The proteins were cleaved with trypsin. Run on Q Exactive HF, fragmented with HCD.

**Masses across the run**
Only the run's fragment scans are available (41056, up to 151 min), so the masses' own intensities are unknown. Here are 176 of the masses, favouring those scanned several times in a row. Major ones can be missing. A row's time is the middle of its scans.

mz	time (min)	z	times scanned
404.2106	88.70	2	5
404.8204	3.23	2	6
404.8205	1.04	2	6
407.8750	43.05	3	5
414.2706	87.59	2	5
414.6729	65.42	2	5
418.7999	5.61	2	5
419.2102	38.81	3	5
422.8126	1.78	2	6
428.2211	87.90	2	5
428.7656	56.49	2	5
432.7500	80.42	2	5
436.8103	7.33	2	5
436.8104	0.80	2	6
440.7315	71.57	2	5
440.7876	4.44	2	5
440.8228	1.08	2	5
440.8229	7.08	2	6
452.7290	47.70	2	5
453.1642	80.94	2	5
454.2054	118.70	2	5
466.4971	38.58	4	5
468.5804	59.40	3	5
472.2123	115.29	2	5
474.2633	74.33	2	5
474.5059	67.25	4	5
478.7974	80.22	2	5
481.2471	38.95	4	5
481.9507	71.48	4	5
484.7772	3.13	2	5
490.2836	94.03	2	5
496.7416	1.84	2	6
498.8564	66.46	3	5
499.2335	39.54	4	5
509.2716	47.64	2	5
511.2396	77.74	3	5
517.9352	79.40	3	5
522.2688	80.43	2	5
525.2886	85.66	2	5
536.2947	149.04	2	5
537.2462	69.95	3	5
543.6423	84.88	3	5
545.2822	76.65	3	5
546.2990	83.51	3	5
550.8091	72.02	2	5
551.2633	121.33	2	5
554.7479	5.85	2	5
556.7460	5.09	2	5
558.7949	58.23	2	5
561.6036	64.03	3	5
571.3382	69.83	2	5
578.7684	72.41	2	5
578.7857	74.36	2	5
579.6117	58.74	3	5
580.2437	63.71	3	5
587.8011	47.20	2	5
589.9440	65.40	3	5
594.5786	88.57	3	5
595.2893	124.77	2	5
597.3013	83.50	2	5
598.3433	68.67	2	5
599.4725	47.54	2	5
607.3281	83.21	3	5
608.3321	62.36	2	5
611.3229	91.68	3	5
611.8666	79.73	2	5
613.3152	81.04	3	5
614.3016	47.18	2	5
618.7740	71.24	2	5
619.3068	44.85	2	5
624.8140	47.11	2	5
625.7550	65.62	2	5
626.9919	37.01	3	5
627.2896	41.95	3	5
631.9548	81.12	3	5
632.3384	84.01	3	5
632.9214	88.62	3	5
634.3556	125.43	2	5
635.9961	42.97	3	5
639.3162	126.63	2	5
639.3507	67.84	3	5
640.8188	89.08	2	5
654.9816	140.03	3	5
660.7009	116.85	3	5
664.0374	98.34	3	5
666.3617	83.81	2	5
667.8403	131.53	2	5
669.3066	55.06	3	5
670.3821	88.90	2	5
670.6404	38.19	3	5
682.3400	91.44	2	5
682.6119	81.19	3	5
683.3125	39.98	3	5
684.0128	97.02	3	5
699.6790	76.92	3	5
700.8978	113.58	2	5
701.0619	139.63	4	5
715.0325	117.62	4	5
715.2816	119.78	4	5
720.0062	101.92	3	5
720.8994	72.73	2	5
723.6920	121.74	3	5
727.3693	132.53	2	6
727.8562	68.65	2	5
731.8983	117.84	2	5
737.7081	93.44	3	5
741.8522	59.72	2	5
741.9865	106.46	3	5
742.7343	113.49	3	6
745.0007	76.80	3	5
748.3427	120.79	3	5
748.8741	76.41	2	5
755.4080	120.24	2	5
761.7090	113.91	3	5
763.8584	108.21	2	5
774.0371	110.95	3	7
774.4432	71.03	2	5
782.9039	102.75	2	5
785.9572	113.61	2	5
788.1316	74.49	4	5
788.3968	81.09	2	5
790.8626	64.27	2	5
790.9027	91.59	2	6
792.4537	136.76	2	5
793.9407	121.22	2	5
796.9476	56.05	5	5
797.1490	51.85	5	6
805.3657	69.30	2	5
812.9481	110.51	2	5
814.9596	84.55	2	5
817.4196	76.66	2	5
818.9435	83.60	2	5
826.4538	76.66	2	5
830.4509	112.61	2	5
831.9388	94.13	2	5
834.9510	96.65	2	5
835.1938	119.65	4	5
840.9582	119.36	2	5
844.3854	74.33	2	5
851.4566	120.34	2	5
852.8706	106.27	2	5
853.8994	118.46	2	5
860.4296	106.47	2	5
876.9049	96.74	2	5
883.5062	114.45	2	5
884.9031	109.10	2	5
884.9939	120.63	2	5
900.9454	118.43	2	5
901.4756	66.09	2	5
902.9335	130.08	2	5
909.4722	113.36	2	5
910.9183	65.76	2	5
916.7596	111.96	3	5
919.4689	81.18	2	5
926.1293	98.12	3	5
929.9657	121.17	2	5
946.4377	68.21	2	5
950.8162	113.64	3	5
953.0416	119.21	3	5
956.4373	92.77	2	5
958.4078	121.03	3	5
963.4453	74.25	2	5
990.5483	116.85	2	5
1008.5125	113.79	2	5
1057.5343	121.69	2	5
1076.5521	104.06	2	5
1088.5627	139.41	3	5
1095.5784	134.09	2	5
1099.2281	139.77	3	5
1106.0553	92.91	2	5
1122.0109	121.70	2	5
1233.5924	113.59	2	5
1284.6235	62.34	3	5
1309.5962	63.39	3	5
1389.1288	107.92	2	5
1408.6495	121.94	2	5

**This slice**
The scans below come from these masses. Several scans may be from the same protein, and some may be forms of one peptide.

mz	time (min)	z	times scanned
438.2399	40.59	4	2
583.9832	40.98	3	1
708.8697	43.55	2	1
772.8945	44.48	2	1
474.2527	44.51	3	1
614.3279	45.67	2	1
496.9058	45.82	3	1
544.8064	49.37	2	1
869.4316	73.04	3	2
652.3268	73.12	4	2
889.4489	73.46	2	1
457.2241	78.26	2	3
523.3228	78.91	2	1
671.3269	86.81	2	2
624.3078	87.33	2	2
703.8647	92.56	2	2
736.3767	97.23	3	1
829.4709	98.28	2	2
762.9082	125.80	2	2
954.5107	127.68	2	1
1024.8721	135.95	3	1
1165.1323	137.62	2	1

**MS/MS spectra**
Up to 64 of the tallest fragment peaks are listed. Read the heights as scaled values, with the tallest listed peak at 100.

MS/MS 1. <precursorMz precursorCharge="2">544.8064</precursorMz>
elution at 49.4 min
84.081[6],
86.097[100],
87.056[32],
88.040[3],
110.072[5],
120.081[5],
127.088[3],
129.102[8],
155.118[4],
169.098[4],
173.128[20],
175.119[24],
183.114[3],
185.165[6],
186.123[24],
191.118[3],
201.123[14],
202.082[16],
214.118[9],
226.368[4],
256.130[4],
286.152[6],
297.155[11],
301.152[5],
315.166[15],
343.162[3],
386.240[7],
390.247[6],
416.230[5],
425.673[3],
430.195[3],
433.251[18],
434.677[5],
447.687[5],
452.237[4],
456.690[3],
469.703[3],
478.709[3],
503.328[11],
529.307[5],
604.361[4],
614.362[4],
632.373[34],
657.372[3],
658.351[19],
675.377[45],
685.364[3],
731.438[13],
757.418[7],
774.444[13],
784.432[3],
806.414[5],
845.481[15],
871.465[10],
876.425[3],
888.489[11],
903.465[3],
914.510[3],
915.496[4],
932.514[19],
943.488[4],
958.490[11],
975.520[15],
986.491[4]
Fragment matches: 175.119 y1 +R; 433.251 y3 +SK(carb); 675.377 y5 +EL; 774.444 y6 +V; 888.489 y7 +N; 975.520 y8 +S; 201.123 b2 +IS; 315.166 b3 +N; 529.307 y4-NH3; 657.372 y5-H2O; 658.351 y5-NH3; 757.418 y6-NH3; 871.465 y7-NH3; 958.490 y8-NH3; 183.114 b2-H2O; 297.155 b3-H2O; 173.128 a2; 186.123 internal NV-CO; 202.082 internal SN; 214.118 internal NV; 301.152 internal SNV; 343.162 internal NVE; 430.195 internal SNVE; 86.097 immonium L/I; 87.056 immonium N
Rank 1: ISNVELSK(carb)R
Posterior probability: 0.85
Runners-up: something else (confidence 0.15)

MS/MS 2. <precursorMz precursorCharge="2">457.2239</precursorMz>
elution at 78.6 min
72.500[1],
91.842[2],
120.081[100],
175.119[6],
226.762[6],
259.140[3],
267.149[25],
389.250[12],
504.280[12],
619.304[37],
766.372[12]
Fragment matches: 175.119 y1 +R; 389.250 y3 +LT; 504.280 y4 +D; 619.304 y5 +D; 766.372 y6 +F; 259.140 y2-NH3; 267.149 a2; 120.081 immonium F
Rank 1: FFDDLTR
Posterior probability: 0.99

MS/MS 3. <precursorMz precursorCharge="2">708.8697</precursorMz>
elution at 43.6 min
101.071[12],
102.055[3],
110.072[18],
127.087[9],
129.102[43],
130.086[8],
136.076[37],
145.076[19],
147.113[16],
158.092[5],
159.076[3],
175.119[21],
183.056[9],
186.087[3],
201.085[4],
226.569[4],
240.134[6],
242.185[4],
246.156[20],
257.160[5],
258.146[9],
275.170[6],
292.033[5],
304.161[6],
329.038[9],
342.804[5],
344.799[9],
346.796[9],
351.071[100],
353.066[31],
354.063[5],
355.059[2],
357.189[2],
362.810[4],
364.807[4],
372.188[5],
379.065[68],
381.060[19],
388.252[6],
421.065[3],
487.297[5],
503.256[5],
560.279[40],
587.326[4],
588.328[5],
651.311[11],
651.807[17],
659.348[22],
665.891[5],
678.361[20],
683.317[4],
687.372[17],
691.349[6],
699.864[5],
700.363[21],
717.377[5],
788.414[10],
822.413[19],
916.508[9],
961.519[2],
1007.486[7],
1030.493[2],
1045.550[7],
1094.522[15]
Fragment matches: 147.113 y1 +K; 275.170 y2 +Q; 388.252 y3 +L; 717.377 y6 +EAE; 788.414 y7 +A; 916.508 y8 +K; 1045.550 y9 +E; 587.326 y10++ +K; 372.188 b3 +(carb)-EAK; 700.363 b6 +EKA; 129.102 y1-H2O; 130.086 y1-NH3; 257.160 y2-H2O; 258.146 y2-NH3; 699.864 p-H2O++; 101.071 immonium Q; 102.055 immonium E
Rank 1: (carb)-EAKEKAEAELQK
Posterior probability: 0.30
Runners-up: something else (confidence 0.70)

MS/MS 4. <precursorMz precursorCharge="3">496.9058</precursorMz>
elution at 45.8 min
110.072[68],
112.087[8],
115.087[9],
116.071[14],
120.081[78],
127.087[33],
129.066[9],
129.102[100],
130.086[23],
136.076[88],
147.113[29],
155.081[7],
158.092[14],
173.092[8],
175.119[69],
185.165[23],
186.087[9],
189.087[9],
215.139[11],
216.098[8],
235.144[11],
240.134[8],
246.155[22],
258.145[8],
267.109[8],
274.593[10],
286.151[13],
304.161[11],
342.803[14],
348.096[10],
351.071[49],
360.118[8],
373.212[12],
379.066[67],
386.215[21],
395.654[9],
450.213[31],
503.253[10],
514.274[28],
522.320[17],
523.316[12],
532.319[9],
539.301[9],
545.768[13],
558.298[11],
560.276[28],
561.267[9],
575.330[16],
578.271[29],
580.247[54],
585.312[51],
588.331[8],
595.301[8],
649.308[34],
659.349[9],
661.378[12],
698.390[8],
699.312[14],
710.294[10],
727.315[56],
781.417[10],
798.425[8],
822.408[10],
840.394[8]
Fragment matches: 175.119 y1 +R; 246.155 y2 +A; 450.213 y4 +GM(ox); 578.271 y5 +Q; 649.308 y6 +A; 267.109 b2 +HE; 580.247 b6; 727.315 b7 +F; 840.394 b8 +I; 158.092 y1-NH3; 386.215 y4-CH4SO; 514.274 y5-CH4SO; 585.312 y6-CH4SO; 698.390 y7-CH4SO; 710.294 b7-NH3; 186.087 internal GAG; 110.072 immonium H; 112.087 immonium R-NH3; 120.081 immonium F
Rank 1: HEQGAGFIAQGM(ox)AR
Posterior probability: 0.99

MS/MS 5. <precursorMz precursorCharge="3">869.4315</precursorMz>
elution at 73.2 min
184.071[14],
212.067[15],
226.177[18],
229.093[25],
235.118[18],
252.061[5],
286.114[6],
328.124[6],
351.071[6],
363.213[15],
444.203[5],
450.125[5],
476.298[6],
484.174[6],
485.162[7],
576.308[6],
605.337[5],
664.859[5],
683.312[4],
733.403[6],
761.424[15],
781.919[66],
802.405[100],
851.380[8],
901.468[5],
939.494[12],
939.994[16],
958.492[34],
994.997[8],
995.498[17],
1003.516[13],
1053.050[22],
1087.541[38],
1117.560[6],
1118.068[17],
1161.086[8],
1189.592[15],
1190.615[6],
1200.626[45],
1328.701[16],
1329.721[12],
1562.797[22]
Fragment matches: 576.308 y5; 802.405 y7 +PE; 901.468 y8 +V; 958.492 y9 +G; 1087.541 y10 +E; 1200.626 y11 +I; 1328.701 y12 +K; 664.859 y12++; 733.403 y13++ +H; 1562.797 y14 +P; 781.919 y14++; 939.494 y17++ +SLD; 1003.516 y18++ +Q; 1053.050 y19++ +V; 1117.560 y20++ +E; 1161.086 y21++ +S; 1189.592 y22++ +G; 229.093 b2 +NN; 286.114 b3 +G; 994.997 y18-NH3++; 212.067 b2-NH3; 484.174 b5-H2O; 485.162 b5-NH3; 235.118 internal PH; 363.213 internal PHK; 476.298 internal PHKI; 605.337 internal PHKIE; 939.994 y17++ 13C; 995.498 y18-NH3++ 13C
Rank 1: NNGSEVQSLDPHKIEGVPESNVSR(me)
Posterior probability: 0.55
Runners-up: NNGSEVQSLDPHKIEGVPE(me)SNVSR (confidence 0.30); something else (confidence 0.15)

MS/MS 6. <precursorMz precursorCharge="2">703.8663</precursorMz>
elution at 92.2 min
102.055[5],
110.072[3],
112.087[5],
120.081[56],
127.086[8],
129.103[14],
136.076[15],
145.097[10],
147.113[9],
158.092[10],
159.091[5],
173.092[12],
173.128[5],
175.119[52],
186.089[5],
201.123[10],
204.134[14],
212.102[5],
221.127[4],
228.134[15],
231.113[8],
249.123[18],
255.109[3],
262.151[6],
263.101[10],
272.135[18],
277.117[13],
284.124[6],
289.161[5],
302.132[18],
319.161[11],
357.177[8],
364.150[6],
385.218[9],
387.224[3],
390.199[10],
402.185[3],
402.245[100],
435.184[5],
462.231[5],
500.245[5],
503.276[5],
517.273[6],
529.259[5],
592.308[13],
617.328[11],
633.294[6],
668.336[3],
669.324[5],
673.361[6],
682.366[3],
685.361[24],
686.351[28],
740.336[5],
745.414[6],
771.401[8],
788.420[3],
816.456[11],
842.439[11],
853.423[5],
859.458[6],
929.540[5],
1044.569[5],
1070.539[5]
Fragment matches: 147.113 y1 +K; 204.134 y2 +G; 319.161 y3 +D; 390.199 y4 +A; 503.276 y5 +L; 617.328 y6 +N; 788.420 y7 +K(carb); 859.458 y8 +A; 668.336 y12++; 173.092 b2 +AT; 435.184 b4 +FD; 129.103 y1-H2O; 302.132 y3-NH3; 771.401 y7-NH3; 842.439 y8-NH3; 1070.539 y10-NH3; 145.097 a2; 357.177 internal LADG; 364.150 internal TFD; 120.081 immonium F
Rank 1: ATFDLAK(carb)NLADGK
Posterior probability: 0.85
Runners-up: something else (confidence 0.15)

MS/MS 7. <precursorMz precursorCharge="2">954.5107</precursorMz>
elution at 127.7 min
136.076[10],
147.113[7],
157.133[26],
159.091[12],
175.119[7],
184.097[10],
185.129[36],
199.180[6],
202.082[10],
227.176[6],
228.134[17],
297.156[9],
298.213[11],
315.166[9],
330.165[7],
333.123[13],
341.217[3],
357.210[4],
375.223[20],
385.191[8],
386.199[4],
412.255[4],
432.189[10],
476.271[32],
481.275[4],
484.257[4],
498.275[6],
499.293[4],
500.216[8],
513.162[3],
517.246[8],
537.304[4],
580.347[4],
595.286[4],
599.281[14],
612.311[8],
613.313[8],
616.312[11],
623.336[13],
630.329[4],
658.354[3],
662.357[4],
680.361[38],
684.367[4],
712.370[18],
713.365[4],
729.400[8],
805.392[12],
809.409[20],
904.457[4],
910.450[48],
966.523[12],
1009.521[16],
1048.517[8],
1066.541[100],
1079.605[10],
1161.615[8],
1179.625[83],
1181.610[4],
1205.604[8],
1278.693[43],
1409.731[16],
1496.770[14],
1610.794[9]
Fragment matches: 147.113 y1 +K; 375.223 y2 +K(succ); 476.271 y3 +T; 623.336 y4 +F; 680.361 y5 +G; 809.409 y6 +E; 910.450 y7 +T; 1009.521 y8 +V; 1066.541 y9 +G; 1179.625 y10 +I; 1278.693 y11 +V; 1409.731 y12 +M; 1496.770 y13 +S; 1610.794 y14 +N; 185.129 b2 +AL; 298.213 b3 +L; 412.255 b4 +N; 499.293 b5 +S; 630.329 b6 +M; 729.400 b7 +V; 357.210 y2-H2O; 662.357 y5-H2O; 1161.615 y10-H2O; 481.275 b5-H2O; 612.311 b6-H2O; 712.370 b7-NH3; 157.133 a2; 199.180 internal LL-CO; 202.082 internal NS; 227.176 internal LL; 228.134 internal LN; 297.156 internal LNS-H2O; 315.166 internal LNS; 330.165 internal TK(succ); 333.123 internal NSM; 341.217 internal LLN; 432.189 internal NSMV
Rank 1: ALLNSMVIGVTEGFTK(succ)K
Posterior probability: 0.90

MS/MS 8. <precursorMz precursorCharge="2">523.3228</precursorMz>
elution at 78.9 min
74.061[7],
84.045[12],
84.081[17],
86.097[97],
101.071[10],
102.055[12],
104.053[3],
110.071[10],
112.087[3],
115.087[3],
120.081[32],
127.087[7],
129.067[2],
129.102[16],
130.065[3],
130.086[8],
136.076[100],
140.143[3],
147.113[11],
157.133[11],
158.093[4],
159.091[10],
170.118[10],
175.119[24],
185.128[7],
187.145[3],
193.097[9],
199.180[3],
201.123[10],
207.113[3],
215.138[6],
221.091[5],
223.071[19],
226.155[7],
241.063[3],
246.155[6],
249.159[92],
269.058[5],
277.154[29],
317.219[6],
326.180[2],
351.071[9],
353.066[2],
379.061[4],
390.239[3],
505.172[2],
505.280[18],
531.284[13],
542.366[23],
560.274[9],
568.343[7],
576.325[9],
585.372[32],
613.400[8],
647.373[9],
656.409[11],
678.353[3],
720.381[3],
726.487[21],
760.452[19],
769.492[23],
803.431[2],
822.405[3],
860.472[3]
Fragment matches: 147.113 y1 +K; 317.219 y3 +GL; 585.372 y5 +PK(carb); 656.409 y6 +A; 769.492 y7 +L; 277.154 b2 +YI; 390.239 b3 +L; 129.102 y1-H2O; 130.086 y1-NH3; 568.343 y5-NH3; 249.159 a2; 157.133 internal LA-CO; 185.128 internal LA; 326.180 internal PK(carb)G; 84.081 immonium K-NH3; 86.097 immonium L/I; 136.076 immonium Y
Rank 1: YILAPK(carb)GLK
Posterior probability: 0.90

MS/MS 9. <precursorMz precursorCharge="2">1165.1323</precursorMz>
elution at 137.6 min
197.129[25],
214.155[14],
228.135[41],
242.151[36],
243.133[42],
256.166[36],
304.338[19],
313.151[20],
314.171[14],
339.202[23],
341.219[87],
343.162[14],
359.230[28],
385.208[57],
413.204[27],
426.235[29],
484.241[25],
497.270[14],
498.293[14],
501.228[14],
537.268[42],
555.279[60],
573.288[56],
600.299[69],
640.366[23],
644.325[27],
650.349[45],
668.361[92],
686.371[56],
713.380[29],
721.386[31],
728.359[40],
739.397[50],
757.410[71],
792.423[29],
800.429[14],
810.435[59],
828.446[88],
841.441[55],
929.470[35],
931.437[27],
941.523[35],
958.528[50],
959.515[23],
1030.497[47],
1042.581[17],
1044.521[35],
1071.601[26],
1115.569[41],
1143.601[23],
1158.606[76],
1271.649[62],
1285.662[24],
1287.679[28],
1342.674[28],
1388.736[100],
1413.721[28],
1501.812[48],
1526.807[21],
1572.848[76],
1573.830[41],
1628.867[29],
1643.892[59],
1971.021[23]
Fragment matches: 359.230 y3 +QLV; 958.528 y9; 1071.601 y10 +L; 1287.679 y12 +ES; 1388.736 y13 +T; 1501.812 y14 +I; 1572.848 y15 +A; 1643.892 y16 +A; 256.166 b3 +AAL; 385.208 b4 +E; 573.288 b6 +ST; 686.371 b7 +L; 757.410 b8 +A; 828.446 b9 +A; 941.523 b10 +I; 1042.581 b11 +T; 1628.867 b16; 1971.021 b20; 341.219 y3-H2O; 555.279 b6-H2O; 668.361 b7-H2O; 739.397 b8-H2O; 810.435 b9-H2O; 214.155 internal QL-CO; 228.135 internal VQ; 242.151 internal QL; 243.133 internal LE; 314.171 internal ALE; 343.162 internal GDAV
Rank 1: AALESTLAAITESLKEGDAVQLV
Posterior probability: 0.99

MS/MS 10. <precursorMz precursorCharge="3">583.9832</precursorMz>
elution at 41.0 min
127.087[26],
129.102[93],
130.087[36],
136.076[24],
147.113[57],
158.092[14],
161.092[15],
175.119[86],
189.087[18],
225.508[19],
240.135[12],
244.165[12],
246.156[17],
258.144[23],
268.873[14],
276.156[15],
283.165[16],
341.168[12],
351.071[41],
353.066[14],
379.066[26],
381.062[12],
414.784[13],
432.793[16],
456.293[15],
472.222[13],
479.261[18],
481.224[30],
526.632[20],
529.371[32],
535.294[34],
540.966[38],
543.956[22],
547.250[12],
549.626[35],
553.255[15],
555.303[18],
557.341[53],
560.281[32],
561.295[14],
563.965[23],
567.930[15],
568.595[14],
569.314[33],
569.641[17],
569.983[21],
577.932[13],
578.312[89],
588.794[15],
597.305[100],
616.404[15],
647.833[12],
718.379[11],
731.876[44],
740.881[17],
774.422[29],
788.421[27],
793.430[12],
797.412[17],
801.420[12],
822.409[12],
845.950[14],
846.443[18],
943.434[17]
Fragment matches: nothing assigned
Rank 1: unknown

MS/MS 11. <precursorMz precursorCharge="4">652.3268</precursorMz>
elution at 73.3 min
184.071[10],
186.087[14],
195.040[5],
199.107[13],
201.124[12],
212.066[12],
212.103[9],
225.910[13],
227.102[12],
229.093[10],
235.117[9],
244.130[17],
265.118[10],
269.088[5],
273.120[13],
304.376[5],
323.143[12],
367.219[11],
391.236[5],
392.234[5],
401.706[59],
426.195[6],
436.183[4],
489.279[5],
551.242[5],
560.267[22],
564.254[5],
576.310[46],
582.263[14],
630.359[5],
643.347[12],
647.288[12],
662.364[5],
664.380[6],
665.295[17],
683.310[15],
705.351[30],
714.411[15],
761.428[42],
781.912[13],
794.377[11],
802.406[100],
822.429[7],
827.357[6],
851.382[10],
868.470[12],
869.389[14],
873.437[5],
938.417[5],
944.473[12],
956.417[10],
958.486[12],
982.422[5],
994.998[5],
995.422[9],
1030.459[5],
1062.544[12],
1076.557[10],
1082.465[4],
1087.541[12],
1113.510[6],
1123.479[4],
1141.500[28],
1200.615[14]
Fragment matches: 489.279 y4; 576.310 y5 +S; 705.351 y6 +E; 802.406 y7 +P; 401.706 y7++; 958.486 y9 +GV; 1087.541 y10 +E; 1200.615 y11 +I; 781.912 y14++ +PHK; 229.093 b2 +NN; 1141.500 b11; 994.998 y18-NH3++; 212.066 b2-NH3; 269.088 b3-NH3; 1113.510 a11; 199.107 internal PE-CO; 201.124 internal SL; 227.102 internal PE; 235.117 internal PH; 662.364 internal PHKIEG
Rank 1: NNGSEVQSLDPHKIEGVPESNVSR(me)
Posterior probability: 0.35
Runners-up: something else (confidence 0.65)

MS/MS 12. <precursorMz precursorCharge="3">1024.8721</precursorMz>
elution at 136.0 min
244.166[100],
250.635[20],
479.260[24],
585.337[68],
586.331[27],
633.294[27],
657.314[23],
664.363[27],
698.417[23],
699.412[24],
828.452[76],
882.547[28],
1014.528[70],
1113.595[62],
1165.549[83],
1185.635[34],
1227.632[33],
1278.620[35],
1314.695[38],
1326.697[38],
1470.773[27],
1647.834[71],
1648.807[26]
Fragment matches: 244.166 y2 +PK; 585.337 y5 +NNL; 698.417 y6 +I; 882.547 y8 +AL; 1185.635 y11 +DST; 1314.695 y12 +E; 1647.834 y15 +GEF; 586.331 b5; 699.412 b6 +I; 828.452 b7 +E; 1014.528 b8 +W; 1113.595 b9 +V; 1227.632 b10 +N; 1326.697 b11 +V
Rank 1: KSLEQIEWVNVVGEFEDSTALINNLPK
Posterior probability: 0.99

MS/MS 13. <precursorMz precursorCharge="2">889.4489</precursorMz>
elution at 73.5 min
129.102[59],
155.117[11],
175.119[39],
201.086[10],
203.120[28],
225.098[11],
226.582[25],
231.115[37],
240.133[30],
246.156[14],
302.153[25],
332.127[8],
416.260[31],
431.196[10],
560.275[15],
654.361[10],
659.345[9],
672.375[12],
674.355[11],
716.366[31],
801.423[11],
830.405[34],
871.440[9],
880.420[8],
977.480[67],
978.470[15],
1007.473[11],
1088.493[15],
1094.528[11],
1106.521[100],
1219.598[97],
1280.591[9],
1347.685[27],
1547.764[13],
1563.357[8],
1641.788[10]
Fragment matches: 175.119 y1 +R; 416.260 y3 +LQ; 659.345 y5 +QD; 716.366 y6 +G; 830.405 y7 +N; 977.480 y8 +F; 1106.521 y9 +E; 1219.598 y10 +L; 1347.685 y11 +K; 674.355 y11++; 1547.764 y13 +AE; 231.115 b2 +VM; 302.153 b3 +A; 431.196 b4 +E; 672.375 b6 +KL; 801.423 b7 +E; 560.275 b10++ +FNG; 1088.493 y9-H2O; 654.361 b6-H2O; 203.120 a2; 201.086 internal AE; 332.127 internal MAE
Rank 1: VMAEKLEFNGQDLQR
Posterior probability: 0.99

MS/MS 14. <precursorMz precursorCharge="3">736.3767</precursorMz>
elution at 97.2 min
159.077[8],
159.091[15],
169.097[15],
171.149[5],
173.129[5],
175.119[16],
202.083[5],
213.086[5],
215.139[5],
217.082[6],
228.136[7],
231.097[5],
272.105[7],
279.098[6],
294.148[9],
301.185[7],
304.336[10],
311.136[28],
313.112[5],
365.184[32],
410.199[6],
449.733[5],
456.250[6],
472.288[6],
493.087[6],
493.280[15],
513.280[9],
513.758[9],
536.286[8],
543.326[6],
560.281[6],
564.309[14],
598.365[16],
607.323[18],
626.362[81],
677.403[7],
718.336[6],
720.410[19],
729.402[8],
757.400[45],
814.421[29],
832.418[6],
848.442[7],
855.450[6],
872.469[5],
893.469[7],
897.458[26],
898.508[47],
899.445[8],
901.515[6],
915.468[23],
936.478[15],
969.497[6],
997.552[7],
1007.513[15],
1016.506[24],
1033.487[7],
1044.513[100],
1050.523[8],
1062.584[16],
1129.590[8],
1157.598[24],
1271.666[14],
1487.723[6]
Fragment matches: 294.148 y2 +M(ox)K; 365.184 y3 +A; 536.286 y4 +K(carb); 607.323 y5 +A; 720.410 y6 +L; 936.478 y8 +SE; 1050.523 y9 +N; 456.250 b4; 513.280 b5 +G; 626.362 b6 +I; 757.400 b7 +M; 814.421 b8 +G; 915.468 b9 +T; 1044.513 b10 +E; 1157.598 b11 +L; 1487.723 b14 +NSE; 301.185 y3-CH4SO; 472.288 y4-CH4SO; 543.326 y5-CH4SO; 832.418 y7-NH3; 1033.487 y9-NH3; 897.458 b9-H2O; 449.733 b9-NH3++; 513.758 b10-H2O++; 598.365 a6; 729.402 a7; 159.077 internal GT; 202.083 internal NS; 213.086 internal TE-H2O; 217.082 internal SE; 228.136 internal LN; 231.097 internal TE
Rank 1: RGELGIMGTELNSELAK(carb)AM(ox)K
Posterior probability: 0.90

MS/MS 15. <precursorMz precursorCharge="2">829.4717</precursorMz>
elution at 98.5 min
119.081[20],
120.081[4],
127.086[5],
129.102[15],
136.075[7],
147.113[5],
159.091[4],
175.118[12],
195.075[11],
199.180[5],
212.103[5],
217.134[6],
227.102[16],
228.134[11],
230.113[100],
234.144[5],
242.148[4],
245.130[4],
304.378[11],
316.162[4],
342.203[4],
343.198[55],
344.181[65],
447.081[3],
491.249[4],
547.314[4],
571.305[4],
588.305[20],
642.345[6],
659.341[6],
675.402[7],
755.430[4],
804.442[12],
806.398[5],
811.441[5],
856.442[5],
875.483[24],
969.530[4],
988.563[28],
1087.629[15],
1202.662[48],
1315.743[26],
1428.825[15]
Fragment matches: nothing assigned
Rank 1: no peptide assigned

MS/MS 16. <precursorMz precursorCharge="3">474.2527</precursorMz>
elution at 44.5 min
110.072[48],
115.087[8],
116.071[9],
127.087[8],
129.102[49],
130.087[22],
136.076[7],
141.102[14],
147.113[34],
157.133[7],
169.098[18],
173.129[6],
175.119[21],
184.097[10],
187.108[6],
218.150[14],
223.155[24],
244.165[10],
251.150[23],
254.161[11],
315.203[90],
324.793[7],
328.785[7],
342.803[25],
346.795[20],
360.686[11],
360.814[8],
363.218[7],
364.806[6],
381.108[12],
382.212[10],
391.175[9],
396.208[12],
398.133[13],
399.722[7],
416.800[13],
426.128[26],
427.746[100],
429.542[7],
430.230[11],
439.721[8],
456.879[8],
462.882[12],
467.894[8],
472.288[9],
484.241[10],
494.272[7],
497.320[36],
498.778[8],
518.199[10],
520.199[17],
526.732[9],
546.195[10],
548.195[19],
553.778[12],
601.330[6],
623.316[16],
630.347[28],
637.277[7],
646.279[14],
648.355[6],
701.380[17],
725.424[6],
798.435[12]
Fragment matches: 147.113 y1 +K; 218.150 y2 +A; 315.203 y3 +P; 430.230 y4 +D; 630.347 y6 +SL; 701.380 y7 +A; 798.435 y8 +P; 399.722 y8++; 251.150 b2 +HI; 494.272 b4 +KD; 623.316 b5 +E; 360.686 b6++ +P; 396.208 b7++ +A; 439.721 b8++ +S; 553.778 b10++ +LD; 129.102 y1-H2O; 130.087 y1-NH3; 223.155 a2; 484.241 internal PASLD; 110.072 immonium H
Rank 1: HIKDEPASLDPAK
Posterior probability: 0.99

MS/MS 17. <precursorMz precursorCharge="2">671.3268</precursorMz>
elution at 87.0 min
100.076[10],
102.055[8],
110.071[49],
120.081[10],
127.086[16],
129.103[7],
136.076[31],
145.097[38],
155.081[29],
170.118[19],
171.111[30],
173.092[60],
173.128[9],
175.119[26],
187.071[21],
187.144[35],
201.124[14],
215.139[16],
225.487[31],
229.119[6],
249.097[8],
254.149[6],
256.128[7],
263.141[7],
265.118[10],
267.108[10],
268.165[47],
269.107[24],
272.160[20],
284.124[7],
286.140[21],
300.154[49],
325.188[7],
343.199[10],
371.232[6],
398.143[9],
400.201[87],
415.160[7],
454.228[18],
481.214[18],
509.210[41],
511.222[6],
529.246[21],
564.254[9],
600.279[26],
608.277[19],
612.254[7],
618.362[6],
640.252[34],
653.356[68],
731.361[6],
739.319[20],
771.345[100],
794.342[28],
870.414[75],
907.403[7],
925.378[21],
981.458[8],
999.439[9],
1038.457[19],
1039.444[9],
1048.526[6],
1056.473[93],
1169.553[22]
Fragment matches: 263.141 y2 +ML; 400.201 y3 +H; 529.246 y4 +E; 600.279 y5 +A; 771.345 y7 +GN; 870.414 y8 +V; 999.439 y9 +E; 1056.473 y10 +G; 1169.553 y11 +L; 173.092 b2 +AT; 343.199 b4 +LG; 981.458 y9-H2O; 1038.457 y10-H2O; 1039.444 y10-NH3; 155.081 b2-H2O; 268.165 b3-H2O; 325.188 b4-H2O; 454.228 b5-H2O; 145.097 a2; 171.111 internal LG; 187.071 internal GE; 187.144 internal TL-CO; 201.124 internal EV-CO; 215.139 internal TL; 229.119 internal EV; 249.097 internal EH-H2O; 254.149 internal TLG-H2O; 267.108 internal EH; 269.107 internal HM; 272.160 internal TLG; 286.140 internal GEV; 300.154 internal LGE; 102.055 immonium E; 110.071 immonium H
Rank 1: ATLGEVGNAEHML
Posterior probability: 0.99

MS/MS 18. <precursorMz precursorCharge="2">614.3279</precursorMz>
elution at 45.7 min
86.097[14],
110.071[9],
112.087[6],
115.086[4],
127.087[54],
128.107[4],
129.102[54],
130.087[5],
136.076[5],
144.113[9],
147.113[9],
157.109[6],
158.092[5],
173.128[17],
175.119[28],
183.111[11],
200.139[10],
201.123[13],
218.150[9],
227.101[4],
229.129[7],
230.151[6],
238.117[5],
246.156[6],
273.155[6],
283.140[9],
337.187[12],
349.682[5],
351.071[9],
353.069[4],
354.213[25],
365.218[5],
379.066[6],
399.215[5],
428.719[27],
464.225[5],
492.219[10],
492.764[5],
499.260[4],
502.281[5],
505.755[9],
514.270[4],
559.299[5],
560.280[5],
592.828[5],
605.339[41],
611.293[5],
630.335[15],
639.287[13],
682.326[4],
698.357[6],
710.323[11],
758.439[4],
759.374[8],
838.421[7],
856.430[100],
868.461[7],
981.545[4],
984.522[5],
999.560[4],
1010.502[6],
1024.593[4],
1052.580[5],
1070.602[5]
Fragment matches: 147.113 y1 +K; 218.150 y2 +A; 365.218 y3 +F; 502.281 y4 +H; 559.299 y5 +G; 630.335 y6 +A; 759.374 y7 +E; 856.430 y8 +P; 428.719 y8++; 984.522 y9 +K; 492.764 y9++; 1010.502 b9; 505.755 b9++; 129.102 y1-H2O; 130.087 y1-NH3; 200.139 y2-H2O; 201.123 y2-NH3; 838.421 y8-H2O; 354.213 b3-H2O; 115.086 a1; 492.219 internal PEAGH; 639.287 internal PEAGHF; 110.071 immonium H
Rank 1: (carb)-VTKPEAGHFAK
Posterior probability: 0.55
Runners-up: VTK(carb)PEAGHFAK (confidence 0.30); something else (confidence 0.15)

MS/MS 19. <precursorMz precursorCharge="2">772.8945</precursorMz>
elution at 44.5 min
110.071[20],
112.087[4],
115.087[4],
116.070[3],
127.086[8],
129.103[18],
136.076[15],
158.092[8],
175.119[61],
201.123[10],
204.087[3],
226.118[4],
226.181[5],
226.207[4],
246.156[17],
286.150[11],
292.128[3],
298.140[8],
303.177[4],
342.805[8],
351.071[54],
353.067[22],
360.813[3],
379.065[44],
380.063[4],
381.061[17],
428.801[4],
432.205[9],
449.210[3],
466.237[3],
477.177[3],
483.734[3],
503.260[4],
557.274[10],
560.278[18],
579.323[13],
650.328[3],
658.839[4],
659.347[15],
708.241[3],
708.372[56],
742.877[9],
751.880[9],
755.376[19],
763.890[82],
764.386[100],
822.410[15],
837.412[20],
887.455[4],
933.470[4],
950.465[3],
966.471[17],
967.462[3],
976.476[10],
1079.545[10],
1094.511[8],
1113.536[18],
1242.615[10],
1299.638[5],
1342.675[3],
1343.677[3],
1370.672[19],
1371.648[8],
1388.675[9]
Fragment matches: 175.119 y1 +R; 303.177 y2 +Q; 466.237 y3 +Y; 579.323 y4 +I; 658.839 y10++; 708.372 b6; 837.412 b7 +E; 966.471 b8 +E; 483.734 b8++; 1079.545 b9 +I; 1242.615 b10 +Y; 1370.672 b11 +Q; 158.092 y1-NH3; 286.150 y2-NH3; 449.210 y3-NH3; 976.476 y7-NH3; 1113.536 y8-NH3; 557.274 y8-NH3++; 1299.638 y10-NH3; 650.328 y10-NH3++; 298.140 b3-H2O; 201.123 a2; 1342.675 a11; 763.890 p-H2O++; 764.386 p-NH3++; 292.128 internal YQ; 110.071 immonium H; 112.087 immonium R-NH3; 136.076 immonium Y; 1343.677 a11 13C
Rank 1: EVSVHREEIYQR
Posterior probability: 0.99

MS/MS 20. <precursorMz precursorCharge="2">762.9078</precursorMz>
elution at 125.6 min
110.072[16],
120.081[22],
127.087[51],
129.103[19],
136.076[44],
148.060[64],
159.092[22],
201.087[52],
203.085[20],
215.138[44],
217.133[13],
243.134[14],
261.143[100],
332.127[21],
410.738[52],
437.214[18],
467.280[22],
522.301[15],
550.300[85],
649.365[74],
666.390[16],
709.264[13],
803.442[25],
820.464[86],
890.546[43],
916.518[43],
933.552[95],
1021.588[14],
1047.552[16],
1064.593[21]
Fragment matches: 148.060 y1 +E; 261.143 y2 +L; 437.214 b4; 550.300 b5 +L; 649.365 b6 +V; 820.464 b7 +K(carb); 410.738 b7++; 933.552 b8 +L; 467.280 b8++; 1064.593 b9 +M; 243.134 y2-H2O; 803.442 b7-NH3; 916.518 b8-NH3; 522.301 a5; 201.087 internal AE; 203.085 internal MA; 332.127 internal MAE; 110.072 immonium H
Rank 1: AVEHLVK(carb)LMAELE
Posterior probability: 0.90

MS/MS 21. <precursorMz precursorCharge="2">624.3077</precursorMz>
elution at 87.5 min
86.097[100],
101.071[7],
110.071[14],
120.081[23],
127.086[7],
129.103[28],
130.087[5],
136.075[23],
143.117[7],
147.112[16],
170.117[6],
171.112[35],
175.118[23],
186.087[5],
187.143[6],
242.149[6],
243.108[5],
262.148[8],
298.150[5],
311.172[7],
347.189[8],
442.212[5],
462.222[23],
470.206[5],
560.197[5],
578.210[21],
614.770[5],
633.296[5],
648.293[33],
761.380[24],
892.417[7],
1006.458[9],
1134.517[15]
Fragment matches: 147.112 y1 +K; 347.189 y3 +AE; 462.222 y4 +D; 648.293 y5 +W; 761.380 y6 +I; 892.417 y7 +M; 1006.458 y8 +N; 1134.517 y10 +GA; 171.112 b2 +IG; 242.149 b3 +A; 129.103 y1-H2O; 130.087 y1-NH3; 470.206 b5-NH3; 143.117 a2; 186.087 internal AN; 243.108 internal GAN; 86.097 immonium L/I
Rank 1: IGANMIWDAEK
Posterior probability: 0.99

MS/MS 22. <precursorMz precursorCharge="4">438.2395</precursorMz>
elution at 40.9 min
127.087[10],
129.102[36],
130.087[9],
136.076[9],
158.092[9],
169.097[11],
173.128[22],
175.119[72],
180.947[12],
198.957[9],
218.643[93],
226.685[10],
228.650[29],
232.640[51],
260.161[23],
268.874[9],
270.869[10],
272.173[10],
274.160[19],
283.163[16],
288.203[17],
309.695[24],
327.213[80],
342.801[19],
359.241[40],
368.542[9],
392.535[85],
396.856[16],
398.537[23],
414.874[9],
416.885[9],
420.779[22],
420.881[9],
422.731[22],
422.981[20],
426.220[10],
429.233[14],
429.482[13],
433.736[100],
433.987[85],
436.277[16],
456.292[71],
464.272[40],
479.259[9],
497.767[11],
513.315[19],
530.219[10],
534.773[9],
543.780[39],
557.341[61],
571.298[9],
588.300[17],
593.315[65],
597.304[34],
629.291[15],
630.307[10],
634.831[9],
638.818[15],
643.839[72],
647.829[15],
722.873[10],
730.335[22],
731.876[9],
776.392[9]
Fragment matches: nothing assigned
Rank 1: no reliable match

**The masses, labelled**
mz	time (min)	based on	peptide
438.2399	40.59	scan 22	unknown
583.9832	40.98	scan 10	unknown
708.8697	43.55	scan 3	(carb)-EAKEKAEAELQK (only a guess)
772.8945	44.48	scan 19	EVSVHREEIYQR
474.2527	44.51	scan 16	HIKDEPASLDPAK
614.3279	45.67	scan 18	(carb)-VTKPEAGHFAK (site uncertain)
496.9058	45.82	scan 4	HEQGAGFIAQGM(ox)AR
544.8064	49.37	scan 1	ISNVELSK(carb)R
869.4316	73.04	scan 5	NNGSEVQSLDPHKIEGVPESNVSR(me) (site uncertain)
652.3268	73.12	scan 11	NNGSEVQSLDPHKIEGVPESNVSR(me) (only a guess)
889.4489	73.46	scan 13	VMAEKLEFNGQDLQR
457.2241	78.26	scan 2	FFDDLTR
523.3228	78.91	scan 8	YILAPK(carb)GLK
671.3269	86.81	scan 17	ATLGEVGNAEHML
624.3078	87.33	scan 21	IGANMIWDAEK
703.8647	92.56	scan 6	ATFDLAK(carb)NLADGK
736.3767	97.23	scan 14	RGELGIMGTELNSELAK(carb)AM(ox)K
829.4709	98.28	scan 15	unknown
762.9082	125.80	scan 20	AVEHLVK(carb)LMAELE
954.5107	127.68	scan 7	ALLNSMVIGVTEGFTK(succ)K
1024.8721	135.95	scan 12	KSLEQIEWVNVVGEFEDSTALINNLPK
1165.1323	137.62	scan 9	AALESTLAAITESLKEGDAVQLV